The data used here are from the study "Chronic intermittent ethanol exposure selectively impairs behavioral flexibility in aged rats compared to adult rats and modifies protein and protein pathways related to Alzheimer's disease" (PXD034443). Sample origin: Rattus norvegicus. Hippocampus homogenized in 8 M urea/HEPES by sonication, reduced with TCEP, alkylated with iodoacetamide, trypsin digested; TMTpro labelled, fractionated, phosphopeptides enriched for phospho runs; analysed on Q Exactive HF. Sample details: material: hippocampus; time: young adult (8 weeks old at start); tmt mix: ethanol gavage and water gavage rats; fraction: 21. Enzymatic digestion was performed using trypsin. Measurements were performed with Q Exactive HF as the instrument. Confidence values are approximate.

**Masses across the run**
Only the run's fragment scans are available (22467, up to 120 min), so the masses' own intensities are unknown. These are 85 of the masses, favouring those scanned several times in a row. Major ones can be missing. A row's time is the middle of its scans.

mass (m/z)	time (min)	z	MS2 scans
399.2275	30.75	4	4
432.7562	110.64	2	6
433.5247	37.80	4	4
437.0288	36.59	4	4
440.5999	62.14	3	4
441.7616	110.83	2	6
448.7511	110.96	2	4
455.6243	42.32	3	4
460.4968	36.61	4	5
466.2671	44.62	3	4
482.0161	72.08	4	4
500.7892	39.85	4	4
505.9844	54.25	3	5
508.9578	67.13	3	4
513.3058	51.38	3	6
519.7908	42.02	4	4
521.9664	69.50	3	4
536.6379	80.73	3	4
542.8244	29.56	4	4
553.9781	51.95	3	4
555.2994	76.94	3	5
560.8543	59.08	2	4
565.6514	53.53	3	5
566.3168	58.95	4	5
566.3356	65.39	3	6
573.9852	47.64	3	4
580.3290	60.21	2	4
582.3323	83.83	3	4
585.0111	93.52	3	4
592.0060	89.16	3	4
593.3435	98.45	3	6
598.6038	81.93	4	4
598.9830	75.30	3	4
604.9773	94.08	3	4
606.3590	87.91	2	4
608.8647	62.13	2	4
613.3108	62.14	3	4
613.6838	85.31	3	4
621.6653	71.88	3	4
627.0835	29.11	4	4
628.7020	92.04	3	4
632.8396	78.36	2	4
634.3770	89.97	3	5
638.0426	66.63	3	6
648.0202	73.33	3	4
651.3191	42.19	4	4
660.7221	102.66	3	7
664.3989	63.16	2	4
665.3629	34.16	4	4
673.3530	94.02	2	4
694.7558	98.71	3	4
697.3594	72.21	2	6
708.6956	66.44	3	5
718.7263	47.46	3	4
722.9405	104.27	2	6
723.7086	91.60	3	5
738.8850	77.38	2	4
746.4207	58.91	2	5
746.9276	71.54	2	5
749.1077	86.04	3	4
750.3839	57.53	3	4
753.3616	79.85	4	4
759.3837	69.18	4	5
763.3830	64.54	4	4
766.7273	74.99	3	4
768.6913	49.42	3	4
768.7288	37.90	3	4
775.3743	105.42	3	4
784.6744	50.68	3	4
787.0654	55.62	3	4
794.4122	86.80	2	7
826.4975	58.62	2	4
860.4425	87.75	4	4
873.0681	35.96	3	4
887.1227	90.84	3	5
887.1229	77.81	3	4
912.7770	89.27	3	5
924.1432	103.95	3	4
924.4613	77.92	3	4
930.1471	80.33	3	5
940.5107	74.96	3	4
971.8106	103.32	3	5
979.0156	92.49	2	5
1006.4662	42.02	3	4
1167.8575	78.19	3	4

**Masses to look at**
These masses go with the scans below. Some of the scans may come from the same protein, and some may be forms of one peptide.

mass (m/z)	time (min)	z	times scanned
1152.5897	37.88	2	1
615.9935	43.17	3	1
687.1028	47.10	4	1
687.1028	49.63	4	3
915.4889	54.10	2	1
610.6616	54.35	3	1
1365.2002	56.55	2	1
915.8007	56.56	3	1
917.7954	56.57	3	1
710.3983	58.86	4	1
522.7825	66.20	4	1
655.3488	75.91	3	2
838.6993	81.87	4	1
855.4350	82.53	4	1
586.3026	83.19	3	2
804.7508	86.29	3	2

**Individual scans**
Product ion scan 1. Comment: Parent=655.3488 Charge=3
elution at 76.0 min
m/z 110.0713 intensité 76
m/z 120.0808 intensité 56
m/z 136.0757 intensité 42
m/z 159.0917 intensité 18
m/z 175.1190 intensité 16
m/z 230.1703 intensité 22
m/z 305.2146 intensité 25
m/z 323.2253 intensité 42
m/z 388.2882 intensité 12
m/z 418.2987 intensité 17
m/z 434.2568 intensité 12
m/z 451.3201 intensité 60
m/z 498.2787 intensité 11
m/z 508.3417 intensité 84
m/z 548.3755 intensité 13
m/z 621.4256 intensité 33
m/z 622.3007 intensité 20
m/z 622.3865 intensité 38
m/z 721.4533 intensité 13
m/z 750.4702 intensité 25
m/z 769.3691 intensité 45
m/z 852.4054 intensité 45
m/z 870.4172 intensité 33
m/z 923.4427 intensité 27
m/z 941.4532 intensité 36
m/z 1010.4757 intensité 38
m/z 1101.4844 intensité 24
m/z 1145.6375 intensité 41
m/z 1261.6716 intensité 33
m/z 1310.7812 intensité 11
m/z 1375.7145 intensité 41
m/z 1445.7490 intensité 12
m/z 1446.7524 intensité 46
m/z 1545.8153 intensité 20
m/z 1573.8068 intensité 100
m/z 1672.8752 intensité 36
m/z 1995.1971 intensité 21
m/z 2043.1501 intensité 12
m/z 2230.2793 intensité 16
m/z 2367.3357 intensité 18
Top candidate: (tmtpro)-N(deam)DSFTAC(cam)IELGK(tmtpro)
Conf.: 0.98
Competing matches: nothing close
Peaks accounted for:
y1 451.32
y2 508.34
y3 621.43
y4 750.47
b3 622.30
b4 769.37
b5 870.42
b6 941.45
b7 1101.48
b5-H2O 852.41
b6-H2O 923.44
immonium F 120.08
tag ion 305.21

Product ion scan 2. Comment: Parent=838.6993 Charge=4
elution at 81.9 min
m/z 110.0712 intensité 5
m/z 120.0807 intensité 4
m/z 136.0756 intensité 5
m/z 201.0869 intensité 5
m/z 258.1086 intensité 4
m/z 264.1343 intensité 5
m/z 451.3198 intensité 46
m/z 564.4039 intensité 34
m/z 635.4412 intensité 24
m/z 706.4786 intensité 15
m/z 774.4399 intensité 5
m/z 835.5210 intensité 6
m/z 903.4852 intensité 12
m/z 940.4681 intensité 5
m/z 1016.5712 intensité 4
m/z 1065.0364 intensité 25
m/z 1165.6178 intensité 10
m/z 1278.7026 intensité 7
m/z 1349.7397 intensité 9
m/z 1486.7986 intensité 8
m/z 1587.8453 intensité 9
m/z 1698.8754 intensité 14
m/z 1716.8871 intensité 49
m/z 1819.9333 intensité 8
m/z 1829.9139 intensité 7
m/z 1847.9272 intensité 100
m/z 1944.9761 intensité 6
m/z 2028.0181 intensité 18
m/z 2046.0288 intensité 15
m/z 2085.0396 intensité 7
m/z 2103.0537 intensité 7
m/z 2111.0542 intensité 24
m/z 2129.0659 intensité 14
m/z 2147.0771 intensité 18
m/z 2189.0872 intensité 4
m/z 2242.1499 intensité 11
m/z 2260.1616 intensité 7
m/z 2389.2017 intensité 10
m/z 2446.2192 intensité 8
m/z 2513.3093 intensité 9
Top candidate: (tmtpro)-LNNQEYVLAHTEMPTTLEGAEAAIK(tmtpro)
Conf.: 0.99
Competing matches: nothing close
Peaks accounted for:
y1 451.32
y2 564.40
y3 635.44
y4 706.48
y5 835.52
b4 774.44
b5 903.49
b7 1165.62
b8 1278.70
b9 1349.74
b10 1486.80
b11 1587.85
b12 1716.89
b13 1847.93
b14 1944.98
b15 2046.03
b16 2147.08
b17 2260.16
b18 2389.20
b19 2446.22
b12-H2O 1698.88
b13-H2O 1829.91
b15-H2O 2028.02
b16-H2O 2129.07
b16-H2O++ 1065.04
b17-H2O 2242.15
a13 1819.93
int. AE 201.09
int. QE 258.11
immonium H 110.07
immonium Y 136.08

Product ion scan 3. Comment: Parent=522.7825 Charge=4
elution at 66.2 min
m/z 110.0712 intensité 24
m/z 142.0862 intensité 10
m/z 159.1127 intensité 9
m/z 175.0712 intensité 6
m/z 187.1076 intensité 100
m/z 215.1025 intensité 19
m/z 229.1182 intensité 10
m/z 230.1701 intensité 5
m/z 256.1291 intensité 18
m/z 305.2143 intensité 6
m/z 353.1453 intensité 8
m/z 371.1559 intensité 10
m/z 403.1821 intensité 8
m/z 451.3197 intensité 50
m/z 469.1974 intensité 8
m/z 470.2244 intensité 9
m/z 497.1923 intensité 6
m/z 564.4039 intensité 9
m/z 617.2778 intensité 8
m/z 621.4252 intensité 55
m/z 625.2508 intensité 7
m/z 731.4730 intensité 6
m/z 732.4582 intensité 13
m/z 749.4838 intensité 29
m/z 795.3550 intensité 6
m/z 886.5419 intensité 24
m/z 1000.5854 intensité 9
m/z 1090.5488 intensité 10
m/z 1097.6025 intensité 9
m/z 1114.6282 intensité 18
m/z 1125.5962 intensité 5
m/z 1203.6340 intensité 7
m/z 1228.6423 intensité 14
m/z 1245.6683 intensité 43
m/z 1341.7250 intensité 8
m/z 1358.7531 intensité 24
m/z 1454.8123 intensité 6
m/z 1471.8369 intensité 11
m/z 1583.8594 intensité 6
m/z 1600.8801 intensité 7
Top candidate: DVSSVELLMNNHQGIK(tmtpro)
Conf.: 0.99
Competing matches: nothing close
Peaks accounted for:
y1 451.32
y2 564.40
y3 621.43
y4 749.48
y5 886.54
y6 1000.59
y7 1114.63
y8 1245.67
y9 1358.75
y10 1471.84
y11 1600.88
b2 215.10
b6 617.28
y4-H2O 731.47
y4-NH3 732.46
y7-NH3 1097.60
y8-NH3 1228.64
y9-NH3 1341.73
y10-NH3 1454.81
y11-NH3 1583.86
b4-H2O 371.16
b5-H2O 470.22
a2 187.11
int. SS 175.07
int. VE 229.12
int. SSVE 403.18
int. MNNH 497.19
immonium H 110.07
tag ion 305.21

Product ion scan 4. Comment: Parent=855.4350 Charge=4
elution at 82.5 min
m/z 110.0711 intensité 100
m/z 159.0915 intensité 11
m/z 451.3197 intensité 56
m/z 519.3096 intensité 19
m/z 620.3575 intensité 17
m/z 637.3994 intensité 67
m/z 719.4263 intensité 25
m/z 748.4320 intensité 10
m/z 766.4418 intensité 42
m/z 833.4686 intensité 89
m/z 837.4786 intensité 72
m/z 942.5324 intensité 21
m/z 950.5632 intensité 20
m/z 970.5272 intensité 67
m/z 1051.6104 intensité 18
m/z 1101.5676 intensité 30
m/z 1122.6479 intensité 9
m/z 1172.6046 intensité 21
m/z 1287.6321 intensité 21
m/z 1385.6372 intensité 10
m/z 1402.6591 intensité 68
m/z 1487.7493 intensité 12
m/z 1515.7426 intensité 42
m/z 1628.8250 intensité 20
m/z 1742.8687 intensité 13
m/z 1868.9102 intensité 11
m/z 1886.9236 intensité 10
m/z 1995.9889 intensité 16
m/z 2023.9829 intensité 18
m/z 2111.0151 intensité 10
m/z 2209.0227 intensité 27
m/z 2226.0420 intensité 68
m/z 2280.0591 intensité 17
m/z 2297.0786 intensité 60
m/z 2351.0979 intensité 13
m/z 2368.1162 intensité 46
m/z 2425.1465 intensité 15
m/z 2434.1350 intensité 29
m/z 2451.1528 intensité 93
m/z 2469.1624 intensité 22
Top candidate: (tmtpro)-VDTVNHMADDLINSGHSDAATIAEWK(tmtpro)
Conf.: 0.99
Competing matches: nothing close
Peaks accounted for:
y1 451.32
y2 637.40
y3 766.44
y4 837.48
y5 950.56
y6 1051.61
y7 1122.65
b2 519.31
b3 620.36
b4 719.43
b5 833.47
b6 970.53
b7 1101.57
b8 1172.60
b9 1287.63
b10 1402.66
b11 1515.74
b12 1628.83
b13 1742.87
b15 1886.92
b16 2023.98
b17 2111.02
b18 2226.04
b19 2297.08
b20 2368.12
b21 2469.16
y3-H2O 748.43
b10-NH3 1385.64
b15-H2O 1868.91
b18-NH3 2209.02
b19-NH3 2280.06
b20-NH3 2351.10
b21-H2O 2451.15
a6 942.53
a11 1487.75
a16 1995.99
immonium H 110.07
immonium W 159.09

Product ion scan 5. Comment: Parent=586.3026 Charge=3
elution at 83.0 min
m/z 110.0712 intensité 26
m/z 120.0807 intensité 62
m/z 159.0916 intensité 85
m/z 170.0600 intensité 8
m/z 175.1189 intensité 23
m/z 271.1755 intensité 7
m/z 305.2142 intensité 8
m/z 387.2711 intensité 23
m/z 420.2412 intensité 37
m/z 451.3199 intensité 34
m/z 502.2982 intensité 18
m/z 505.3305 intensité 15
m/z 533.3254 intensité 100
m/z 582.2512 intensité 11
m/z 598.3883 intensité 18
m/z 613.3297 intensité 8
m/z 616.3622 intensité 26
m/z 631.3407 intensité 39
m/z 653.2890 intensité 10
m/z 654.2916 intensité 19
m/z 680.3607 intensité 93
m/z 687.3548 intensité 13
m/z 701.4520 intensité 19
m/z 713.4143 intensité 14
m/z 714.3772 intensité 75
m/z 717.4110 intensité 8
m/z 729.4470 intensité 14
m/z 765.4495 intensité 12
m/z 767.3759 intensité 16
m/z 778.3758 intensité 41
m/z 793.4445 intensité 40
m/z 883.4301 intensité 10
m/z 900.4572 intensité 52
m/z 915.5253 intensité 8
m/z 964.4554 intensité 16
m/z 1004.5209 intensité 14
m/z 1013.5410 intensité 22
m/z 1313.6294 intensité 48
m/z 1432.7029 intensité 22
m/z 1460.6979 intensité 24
Top candidate: (tmtpro)-DLM(ox)LWM(ox)EDVIR
Conf.: 0.99
Competing matches: nothing close
Peaks accounted for:
y1 175.12
y3 387.27
y4 502.30
y5 631.34
y6 778.38
y7 964.46
b1 420.24
b2 533.33
b3 680.36
b4 793.44
y2-NH3 271.18
y5-H2O 613.33
y6-CH4SO 714.38
y7-CH4SO 900.46
y8-CH4SO 1013.54
b3-CH4SO 616.36
b4-CH4SO 729.45
b5-CH4SO 915.53
a2 505.33
a4 765.45
immonium W 159.09
tag ion 305.21

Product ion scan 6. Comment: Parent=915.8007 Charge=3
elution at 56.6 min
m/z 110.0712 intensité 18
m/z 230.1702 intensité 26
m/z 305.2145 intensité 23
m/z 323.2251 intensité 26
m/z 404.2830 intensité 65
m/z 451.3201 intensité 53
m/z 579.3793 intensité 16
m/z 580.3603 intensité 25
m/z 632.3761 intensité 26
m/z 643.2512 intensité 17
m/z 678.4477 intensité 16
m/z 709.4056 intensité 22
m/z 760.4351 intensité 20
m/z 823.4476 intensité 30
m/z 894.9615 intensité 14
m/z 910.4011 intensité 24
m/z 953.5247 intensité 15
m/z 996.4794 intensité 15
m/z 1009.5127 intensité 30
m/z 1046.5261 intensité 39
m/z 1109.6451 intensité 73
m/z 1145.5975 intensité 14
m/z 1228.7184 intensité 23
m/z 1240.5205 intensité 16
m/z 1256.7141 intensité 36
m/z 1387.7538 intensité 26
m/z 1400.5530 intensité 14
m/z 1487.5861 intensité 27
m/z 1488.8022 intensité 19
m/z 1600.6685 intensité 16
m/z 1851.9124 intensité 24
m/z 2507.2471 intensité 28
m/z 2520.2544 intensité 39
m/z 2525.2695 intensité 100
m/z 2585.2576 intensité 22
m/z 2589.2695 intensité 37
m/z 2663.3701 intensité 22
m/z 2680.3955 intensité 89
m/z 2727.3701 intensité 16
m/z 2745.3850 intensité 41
Top candidate: (tmtpro)-K(tmtpro)QEDFMTTM(ox)DANEEK(tmtpro)
Conf.: 0.99
Competing matches: nothing close
Peaks accounted for:
y1 451.32
y2 580.36
y3 709.41
y4 823.45
y6 1009.51
b4 1109.65
b5 1256.71
b6 1387.75
b7 1488.80
b10 1851.91
a5 1228.72
precursor 2745.39
tag ion 305.21

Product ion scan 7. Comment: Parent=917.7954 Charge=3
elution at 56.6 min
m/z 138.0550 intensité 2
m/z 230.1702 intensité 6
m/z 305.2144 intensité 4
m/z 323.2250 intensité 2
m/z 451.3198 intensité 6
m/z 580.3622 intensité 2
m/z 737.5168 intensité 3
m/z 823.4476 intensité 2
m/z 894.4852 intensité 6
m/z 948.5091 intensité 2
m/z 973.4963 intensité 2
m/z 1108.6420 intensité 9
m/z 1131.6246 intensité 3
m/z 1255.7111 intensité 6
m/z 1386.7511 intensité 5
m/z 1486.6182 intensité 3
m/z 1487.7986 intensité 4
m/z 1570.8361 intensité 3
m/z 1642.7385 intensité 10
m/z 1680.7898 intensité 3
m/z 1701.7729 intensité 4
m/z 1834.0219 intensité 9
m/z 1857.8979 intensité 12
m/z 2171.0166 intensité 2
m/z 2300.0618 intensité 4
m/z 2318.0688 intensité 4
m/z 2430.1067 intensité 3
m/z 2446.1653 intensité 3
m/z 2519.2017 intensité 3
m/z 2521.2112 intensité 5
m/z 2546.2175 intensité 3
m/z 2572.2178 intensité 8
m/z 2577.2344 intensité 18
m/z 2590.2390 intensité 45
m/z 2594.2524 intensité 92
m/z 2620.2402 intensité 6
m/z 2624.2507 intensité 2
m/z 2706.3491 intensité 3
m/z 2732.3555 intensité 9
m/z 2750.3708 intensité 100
Top candidate: (tmtpro)-K(tmtpro)QEDFMTTMDANEEK(tmtpro) with a sodium ion in place of a proton (+21.982 Da); the site is not settled
Conf.: 0.40
Competing matches: nothing close
Peaks accounted for:
y1 451.32
y2 580.36
y4 823.45
y5 894.49
b1 737.52
b4 1131.62
b10 1857.90
tag ion 305.21

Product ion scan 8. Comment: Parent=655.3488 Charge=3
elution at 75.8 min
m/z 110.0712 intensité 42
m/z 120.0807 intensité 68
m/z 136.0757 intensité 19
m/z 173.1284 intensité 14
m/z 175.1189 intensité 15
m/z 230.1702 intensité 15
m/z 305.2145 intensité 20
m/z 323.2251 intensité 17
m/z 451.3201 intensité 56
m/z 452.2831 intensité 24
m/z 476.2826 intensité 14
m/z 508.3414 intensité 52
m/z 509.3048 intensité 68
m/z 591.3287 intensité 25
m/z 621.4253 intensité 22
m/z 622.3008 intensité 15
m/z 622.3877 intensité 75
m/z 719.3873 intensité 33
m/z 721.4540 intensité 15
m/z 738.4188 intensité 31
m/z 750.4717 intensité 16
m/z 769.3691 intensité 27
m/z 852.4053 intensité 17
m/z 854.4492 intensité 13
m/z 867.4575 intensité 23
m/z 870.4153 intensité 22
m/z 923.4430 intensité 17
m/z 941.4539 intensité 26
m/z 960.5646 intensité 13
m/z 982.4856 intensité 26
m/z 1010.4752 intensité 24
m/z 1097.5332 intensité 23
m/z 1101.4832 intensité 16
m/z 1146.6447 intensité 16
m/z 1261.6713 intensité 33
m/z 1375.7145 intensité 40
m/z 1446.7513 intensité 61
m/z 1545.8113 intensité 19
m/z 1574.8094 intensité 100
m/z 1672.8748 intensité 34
Same precursor as scan 1 and at about the same time. The peaks in common include that scan's b4, b5, b6, b7, y1, y2, y3 and y4.
Top candidate: (tmtpro)-N(deam)DSFTAC(cam)IELGK(tmtpro)
Conf.: 0.98
Competing matches: nothing close
Peaks accounted for:
y1 451.32
y2 508.34
y3 621.43
y4 750.47
b3 622.30
b4 769.37
b5 870.42
b6 941.45
b7 1101.48
b5-H2O 852.41
b6-H2O 923.44
immonium F 120.08
tag ion 305.21

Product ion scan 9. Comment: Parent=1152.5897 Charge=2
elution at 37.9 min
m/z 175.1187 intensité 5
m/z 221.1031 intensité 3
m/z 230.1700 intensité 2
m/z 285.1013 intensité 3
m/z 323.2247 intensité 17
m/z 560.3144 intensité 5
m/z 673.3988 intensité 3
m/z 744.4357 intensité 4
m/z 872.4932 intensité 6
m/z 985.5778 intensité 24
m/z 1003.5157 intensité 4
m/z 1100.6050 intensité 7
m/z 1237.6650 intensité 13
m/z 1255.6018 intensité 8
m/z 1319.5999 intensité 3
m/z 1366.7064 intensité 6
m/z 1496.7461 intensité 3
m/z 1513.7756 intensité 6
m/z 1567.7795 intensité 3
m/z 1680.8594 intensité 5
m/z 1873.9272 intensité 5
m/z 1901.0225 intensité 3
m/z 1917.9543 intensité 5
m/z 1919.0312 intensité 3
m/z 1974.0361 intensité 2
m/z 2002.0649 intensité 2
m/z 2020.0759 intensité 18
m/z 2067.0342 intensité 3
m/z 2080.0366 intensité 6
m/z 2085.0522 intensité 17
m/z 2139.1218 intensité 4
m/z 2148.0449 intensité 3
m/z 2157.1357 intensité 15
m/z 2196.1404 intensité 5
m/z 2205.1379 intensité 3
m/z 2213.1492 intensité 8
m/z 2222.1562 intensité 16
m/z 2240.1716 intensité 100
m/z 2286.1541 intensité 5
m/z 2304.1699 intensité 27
Top candidate: (tmtpro)-M(ox)HTTFEHDIQALGTQVR
Conf.: 0.99
Competing matches: nothing close
Peaks accounted for:
y1 175.12
y5 560.31
y6 673.40
y7 744.44
y8 872.49
y9 985.58
y10 1100.61
y11 1237.67
y12 1366.71
y13 1513.78
b8 1319.60
y13-NH3 1496.75
b6-CH4SO 1003.52
b8-CH4SO 1255.60
b11-CH4SO 1567.78
b12-CH4SO 1680.86
precursor 2304.17

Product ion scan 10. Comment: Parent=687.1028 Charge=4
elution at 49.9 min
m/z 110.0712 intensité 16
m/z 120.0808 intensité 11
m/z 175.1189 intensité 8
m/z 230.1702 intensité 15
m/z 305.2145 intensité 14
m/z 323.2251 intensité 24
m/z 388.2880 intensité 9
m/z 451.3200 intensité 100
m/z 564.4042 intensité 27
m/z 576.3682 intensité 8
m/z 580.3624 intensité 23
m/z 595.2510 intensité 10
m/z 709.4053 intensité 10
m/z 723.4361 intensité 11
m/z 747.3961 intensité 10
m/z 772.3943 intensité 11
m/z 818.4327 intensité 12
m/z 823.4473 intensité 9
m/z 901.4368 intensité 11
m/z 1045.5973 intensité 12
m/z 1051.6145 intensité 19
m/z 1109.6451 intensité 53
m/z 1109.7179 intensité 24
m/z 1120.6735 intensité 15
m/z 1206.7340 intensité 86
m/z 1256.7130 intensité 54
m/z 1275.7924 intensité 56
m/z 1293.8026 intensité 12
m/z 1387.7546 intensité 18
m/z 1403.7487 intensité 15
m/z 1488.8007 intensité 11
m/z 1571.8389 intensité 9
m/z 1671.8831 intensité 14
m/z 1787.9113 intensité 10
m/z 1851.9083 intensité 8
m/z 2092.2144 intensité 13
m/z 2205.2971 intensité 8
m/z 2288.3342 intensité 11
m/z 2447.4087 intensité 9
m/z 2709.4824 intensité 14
The same neutral mass as scan 6, in a different charge state, but 7 min earlier. The peaks in common include scan 6's b5, b6, b7, b10, y1, y2, y3 and y4.
Top candidate: (tmtpro)-K(tmtpro)QEDFMTTM(ox)DANEEK(tmtpro)
Conf.: 0.98
Competing matches: nothing close
Peaks accounted for:
y1 451.32
y2 580.36
y3 709.41
y4 823.45
b4 1109.65
b5 1256.71
b6 1387.75
b7 1488.80
b10 1851.91
b8-H2O 1571.84
b10-CH4SO 1787.91
immonium F 120.08
tag ion 305.21

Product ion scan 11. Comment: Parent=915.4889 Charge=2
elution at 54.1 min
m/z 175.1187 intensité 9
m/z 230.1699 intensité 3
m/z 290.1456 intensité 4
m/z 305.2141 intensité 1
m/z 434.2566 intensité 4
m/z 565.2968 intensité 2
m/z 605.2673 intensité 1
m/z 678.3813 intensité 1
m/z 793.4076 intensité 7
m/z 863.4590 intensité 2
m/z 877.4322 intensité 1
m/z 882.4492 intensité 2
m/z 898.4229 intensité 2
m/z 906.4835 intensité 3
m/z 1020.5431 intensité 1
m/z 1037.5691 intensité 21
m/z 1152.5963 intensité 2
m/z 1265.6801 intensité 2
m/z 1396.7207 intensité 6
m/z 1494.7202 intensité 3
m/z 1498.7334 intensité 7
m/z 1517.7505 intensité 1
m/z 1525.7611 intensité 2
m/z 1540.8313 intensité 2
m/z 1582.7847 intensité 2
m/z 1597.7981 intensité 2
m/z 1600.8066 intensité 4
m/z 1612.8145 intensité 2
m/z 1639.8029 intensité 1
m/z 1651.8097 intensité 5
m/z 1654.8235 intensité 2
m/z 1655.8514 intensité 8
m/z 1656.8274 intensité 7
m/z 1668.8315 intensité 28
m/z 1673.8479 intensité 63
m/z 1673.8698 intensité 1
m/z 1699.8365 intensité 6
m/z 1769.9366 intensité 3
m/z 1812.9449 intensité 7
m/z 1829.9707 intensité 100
Top candidate: (tmtpro)-EMIDK(tmtpro)WEDR
Conf.: 0.99
Competing matches: nothing close
Peaks accounted for:
y1 175.12
y2 290.15
y4 605.27
y5 1037.57
y6 1152.60
y7 1265.68
y8 1396.72
b1 434.26
b2 565.30
b3 678.38
b4 793.41
b7 1540.83
b8 1655.85
y5-NH3 1020.54
precursor-H2O++ 906.48
precursor 1829.97
int. DK(tmtpro)WE 863.46
tag ion 305.21

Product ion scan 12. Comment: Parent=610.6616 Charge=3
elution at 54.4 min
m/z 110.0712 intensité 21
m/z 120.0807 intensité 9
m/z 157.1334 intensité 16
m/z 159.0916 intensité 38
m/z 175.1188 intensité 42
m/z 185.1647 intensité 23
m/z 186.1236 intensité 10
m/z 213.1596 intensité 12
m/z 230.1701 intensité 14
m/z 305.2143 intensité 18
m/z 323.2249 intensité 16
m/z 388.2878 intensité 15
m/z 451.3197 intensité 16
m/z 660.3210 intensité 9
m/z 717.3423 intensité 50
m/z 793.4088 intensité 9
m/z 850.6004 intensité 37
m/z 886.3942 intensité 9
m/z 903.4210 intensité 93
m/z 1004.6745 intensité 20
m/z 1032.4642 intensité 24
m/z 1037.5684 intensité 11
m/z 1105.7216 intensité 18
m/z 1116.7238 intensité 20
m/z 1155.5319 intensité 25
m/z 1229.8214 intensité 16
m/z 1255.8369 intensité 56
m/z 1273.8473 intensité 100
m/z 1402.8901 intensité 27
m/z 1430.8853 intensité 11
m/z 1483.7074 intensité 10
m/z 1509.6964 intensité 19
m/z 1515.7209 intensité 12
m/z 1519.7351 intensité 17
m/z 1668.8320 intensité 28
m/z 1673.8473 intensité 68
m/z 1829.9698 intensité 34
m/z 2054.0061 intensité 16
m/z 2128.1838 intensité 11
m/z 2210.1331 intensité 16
Same neutral mass as scan 11, at another charge and at about the same time. Shared peaks include that scan's b4, y1 and y5.
Top candidate: (tmtpro)-EMIDK(tmtpro)WEDR
Conf.: 0.90
Competing matches: nothing close
Peaks accounted for:
y1 175.12
y5 1037.57
b4 793.41
precursor 1829.97
immonium W 159.09
tag ion 305.21

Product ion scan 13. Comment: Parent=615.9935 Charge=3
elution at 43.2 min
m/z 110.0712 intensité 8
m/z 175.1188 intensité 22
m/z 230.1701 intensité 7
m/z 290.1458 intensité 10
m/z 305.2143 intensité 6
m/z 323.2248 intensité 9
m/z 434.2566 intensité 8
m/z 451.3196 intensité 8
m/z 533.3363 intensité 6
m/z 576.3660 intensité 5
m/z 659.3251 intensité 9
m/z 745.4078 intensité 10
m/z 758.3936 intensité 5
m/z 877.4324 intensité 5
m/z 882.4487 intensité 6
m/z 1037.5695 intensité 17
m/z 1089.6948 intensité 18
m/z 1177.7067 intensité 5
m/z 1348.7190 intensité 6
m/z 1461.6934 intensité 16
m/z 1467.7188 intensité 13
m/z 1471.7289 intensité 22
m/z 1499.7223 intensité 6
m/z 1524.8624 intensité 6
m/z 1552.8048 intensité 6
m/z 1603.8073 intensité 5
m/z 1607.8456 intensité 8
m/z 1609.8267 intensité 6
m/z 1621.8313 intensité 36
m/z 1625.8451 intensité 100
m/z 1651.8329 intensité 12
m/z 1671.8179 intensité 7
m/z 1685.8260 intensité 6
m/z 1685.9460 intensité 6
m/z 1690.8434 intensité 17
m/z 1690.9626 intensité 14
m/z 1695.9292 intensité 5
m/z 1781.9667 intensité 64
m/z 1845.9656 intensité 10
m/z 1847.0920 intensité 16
Relative to scan 11, the neutral mass is about 16.00 Da heavier. Shared peaks include scan 11's b1, y1, y2 and y5.
Top candidate: (tmtpro)-EM(ox)IDK(tmtpro)WEDR
Conf.: 0.90
Competing matches: nothing close
Peaks accounted for:
y1 175.12
y2 290.15
y5 1037.57
b1 434.26
y8-CH4SO 1348.72
b4-CH4SO 745.41
b5-CH4SO 1177.71
b8-CH4SO 1607.85
precursor 1845.97
tag ion 305.21

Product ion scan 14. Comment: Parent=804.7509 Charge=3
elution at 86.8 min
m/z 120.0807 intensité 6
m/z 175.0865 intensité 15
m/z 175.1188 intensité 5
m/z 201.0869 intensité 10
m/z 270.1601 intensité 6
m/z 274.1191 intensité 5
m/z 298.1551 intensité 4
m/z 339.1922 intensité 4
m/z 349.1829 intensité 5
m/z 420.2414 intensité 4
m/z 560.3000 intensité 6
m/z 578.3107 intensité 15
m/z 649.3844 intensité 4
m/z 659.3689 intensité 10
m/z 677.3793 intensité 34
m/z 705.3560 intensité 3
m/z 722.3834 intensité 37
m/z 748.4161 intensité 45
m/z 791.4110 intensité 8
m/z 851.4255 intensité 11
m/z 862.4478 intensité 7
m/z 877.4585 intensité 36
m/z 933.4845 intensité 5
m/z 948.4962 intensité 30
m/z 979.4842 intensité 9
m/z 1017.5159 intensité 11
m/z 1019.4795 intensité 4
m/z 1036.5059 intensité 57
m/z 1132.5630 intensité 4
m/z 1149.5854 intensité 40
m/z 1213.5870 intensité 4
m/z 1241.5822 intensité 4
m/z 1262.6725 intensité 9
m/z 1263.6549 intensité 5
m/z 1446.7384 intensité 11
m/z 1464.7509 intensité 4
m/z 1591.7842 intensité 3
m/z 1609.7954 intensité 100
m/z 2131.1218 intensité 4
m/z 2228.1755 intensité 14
Top candidate: (tmtpro)-DASVAEAW(ox)LLGQEPYLSSR
Conf.: 0.90
Competing matches: nothing close
Peaks accounted for:
y1 175.12
y3 349.18
y6 722.38
y7 851.43
y8 979.48
y9 1036.51
y10 1149.59
y11 1262.67
y12 1464.75
b1 420.24
b3 578.31
b4 677.38
b5 748.42
b6 877.46
b7 948.50
b9 1263.65
y6-NH3 705.36
y9-NH3 1019.48
y12-H2O 1446.74
b3-H2O 560.30
b4-H2O 659.37
b8-H2O 1132.56
a4 649.38
int. AE 201.09
int. AW(ox) 274.12

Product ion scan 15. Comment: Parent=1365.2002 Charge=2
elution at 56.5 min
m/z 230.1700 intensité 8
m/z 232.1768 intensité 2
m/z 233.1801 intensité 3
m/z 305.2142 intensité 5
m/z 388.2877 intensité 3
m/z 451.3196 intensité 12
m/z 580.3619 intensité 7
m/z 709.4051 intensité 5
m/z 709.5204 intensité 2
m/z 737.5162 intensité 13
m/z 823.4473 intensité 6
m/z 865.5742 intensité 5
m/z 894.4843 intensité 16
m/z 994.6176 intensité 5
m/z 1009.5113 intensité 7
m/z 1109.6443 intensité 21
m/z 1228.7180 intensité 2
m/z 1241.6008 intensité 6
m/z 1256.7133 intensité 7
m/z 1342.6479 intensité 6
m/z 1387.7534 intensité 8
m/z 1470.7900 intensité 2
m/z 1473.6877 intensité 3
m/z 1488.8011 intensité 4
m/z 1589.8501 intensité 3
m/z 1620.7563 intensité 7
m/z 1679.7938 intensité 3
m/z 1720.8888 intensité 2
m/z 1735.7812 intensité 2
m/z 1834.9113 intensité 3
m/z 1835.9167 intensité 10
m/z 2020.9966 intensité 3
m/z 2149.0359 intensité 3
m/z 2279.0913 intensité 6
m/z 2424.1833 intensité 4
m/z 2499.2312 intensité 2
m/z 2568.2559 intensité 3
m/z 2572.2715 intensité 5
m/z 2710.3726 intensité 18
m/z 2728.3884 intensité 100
Compared with scan 6, this peptide measures about 15.99 Da lighter. Shared peaks include scan 6's b5, b6, b7, y1, y2, y3, y4 and y6. Moved by the same mass: scan 6's b10 to 1835.92.
Top candidate: (tmtpro)-K(tmtpro)QEDFMTTMDANEEK(tmtpro)
Conf.: 0.99
Competing matches: nothing close
Peaks accounted for:
y1 451.32
y2 580.36
y3 709.41
y4 823.45
y5 894.48
y6 1009.51
y8 1241.60
y9 1342.65
y10 1473.69
y11 1620.76
y12 1735.78
b1 737.52
b2 865.57
b3 994.62
b4 1109.64
b5 1256.71
b6 1387.75
b7 1488.80
b8 1589.85
b9 1720.89
b10 1835.92
b12 2021.00
b14 2279.09
b7-H2O 1470.79
a1 709.52
a5 1228.72
tag ion 305.21

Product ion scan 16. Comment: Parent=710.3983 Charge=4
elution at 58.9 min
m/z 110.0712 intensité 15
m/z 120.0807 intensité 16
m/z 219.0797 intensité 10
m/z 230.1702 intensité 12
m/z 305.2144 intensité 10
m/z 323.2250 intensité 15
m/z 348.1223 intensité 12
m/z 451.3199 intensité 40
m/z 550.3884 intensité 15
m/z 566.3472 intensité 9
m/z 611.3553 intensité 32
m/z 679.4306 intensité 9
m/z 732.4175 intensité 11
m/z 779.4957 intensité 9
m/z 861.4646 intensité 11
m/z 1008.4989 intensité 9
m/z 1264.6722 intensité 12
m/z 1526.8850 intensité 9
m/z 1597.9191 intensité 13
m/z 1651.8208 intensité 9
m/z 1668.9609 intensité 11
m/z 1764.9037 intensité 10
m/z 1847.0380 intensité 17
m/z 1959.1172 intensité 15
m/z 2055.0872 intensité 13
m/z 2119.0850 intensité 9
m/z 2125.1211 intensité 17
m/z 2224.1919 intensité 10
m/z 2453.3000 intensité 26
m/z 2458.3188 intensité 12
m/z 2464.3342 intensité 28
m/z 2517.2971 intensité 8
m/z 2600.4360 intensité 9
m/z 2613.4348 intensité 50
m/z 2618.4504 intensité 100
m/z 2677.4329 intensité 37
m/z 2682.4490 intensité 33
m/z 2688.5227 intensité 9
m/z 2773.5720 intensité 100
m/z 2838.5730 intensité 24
Top candidate: (tmtpro)-EGM(ox)QLISEK(tmtpro)PETEAVVK(tmtpro) + a sodium ion in place of a proton (+21.982 Da) (site open)
Conf.: 0.40
Competing matches: nothing close
Peaks accounted for:
y1 451.32
y2 550.39
y11 1847.04
b13 2119.09
b13-CH4SO 2055.09
precursor 2838.57
tag ion 305.21

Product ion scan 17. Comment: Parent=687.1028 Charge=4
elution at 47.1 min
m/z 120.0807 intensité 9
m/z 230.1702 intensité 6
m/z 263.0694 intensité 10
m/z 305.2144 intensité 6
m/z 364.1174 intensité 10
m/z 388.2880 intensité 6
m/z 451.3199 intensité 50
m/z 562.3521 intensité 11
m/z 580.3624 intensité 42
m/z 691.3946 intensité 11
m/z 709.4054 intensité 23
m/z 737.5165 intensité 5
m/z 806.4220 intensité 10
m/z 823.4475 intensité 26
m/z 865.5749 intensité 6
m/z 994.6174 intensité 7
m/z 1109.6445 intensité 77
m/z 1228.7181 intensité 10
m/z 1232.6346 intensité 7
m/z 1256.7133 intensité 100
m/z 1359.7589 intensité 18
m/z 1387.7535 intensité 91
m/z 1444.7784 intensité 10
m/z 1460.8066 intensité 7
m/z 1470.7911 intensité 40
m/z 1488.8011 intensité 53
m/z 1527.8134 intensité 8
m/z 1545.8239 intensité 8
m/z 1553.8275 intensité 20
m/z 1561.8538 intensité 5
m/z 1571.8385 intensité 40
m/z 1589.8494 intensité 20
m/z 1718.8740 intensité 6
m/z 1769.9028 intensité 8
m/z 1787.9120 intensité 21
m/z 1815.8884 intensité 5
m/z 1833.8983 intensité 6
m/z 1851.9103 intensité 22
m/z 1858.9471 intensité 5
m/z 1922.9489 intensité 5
The same precursor as scan 10, but 3 min earlier. The peaks in common include that scan's b5, b6, b7, b10, y1, y2, y3 and y4.
Top candidate: (tmtpro)-K(tmtpro)QEDFMTTM(ox)DANEEK(tmtpro)
Conf.: 0.99
Competing matches: nothing close
Peaks accounted for:
y1 451.32
y2 580.36
y3 709.41
y4 823.45
b1 737.52
b2 865.57
b3 994.62
b4 1109.64
b5 1256.71
b6 1387.75
b7 1488.80
b8 1589.85
b10 1851.91
b11 1922.95
y2-H2O 562.35
y3-H2O 691.39
y4-NH3 806.42
b7-H2O 1470.79
b8-H2O 1571.84
b9-H2O 1718.87
b10-CH4SO 1787.91
b10-H2O 1833.90
b11-CH4SO 1858.95
a5 1228.72
a6 1359.76
a7 1460.81
a8 1561.85
int. M(ox)D 263.07
int. TM(ox)D 364.12
immonium F 120.08
tag ion 305.21

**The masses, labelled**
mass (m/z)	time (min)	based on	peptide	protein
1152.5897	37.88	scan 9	(tmtpro)-M(ox)HTTFEHDIQALGTQVR	Sptbn1
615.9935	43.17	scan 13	(tmtpro)-EM(ox)IDK(tmtpro)WEDR	Sptbn1
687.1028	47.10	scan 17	(tmtpro)-K(tmtpro)QEDFMTTM(ox)DANEEK(tmtpro)	Sptbn1
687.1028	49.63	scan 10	(tmtpro)-K(tmtpro)QEDFMTTM(ox)DANEEK(tmtpro)	Sptbn1
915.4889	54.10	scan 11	(tmtpro)-EMIDK(tmtpro)WEDR	Sptbn1
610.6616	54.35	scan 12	(tmtpro)-EMIDK(tmtpro)WEDR	Sptbn1
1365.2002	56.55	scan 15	(tmtpro)-K(tmtpro)QEDFMTTMDANEEK(tmtpro)	Sptbn1
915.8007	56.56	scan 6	(tmtpro)-K(tmtpro)QEDFMTTM(ox)DANEEK(tmtpro)	Sptbn1
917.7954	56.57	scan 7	(tmtpro)-K(tmtpro)QEDFMTTMDANEEK(tmtpro), carrying a sodium ion in place of a proton (+21.982 Da) at an undetermined site (only a guess)	Sptbn1, if the peptide is right
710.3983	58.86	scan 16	(tmtpro)-EGM(ox)QLISEK(tmtpro)PETEAVVK(tmtpro) and a sodium ion in place of a proton (+21.982 Da), position not fixed by the fragments (only a guess)	Sptbn1, if the peptide is right
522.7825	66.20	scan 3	DVSSVELLMNNHQGIK(tmtpro)	Sptbn1
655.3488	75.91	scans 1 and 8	(tmtpro)-N(deam)DSFTAC(cam)IELGK(tmtpro)	Sptbn1
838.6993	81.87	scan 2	(tmtpro)-LNNQEYVLAHTEMPTTLEGAEAAIK(tmtpro)	Sptbn1
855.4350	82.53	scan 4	(tmtpro)-VDTVNHMADDLINSGHSDAATIAEWK(tmtpro)	Sptbn1
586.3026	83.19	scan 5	(tmtpro)-DLM(ox)LWM(ox)EDVIR	Sptbn1
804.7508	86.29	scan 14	(tmtpro)-DASVAEAW(ox)LLGQEPYLSSR	Sptbn1

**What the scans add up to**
- Scans 1, 2, 3, 4, 5, 6, 8, 9, 10, 11, 12, 13, 14, 15 and 17: 9 peptides of Spectrin beta chain (Sptbn1, A6JQC5). These scans cover residues 1185-1224, 1755-1780, 1845-1861, 1922-1932, 1942-1957, 1964-1975, 2001-2009 and 2025-2043 of its 2363 residues. Scans 7 and 16 may belong here too.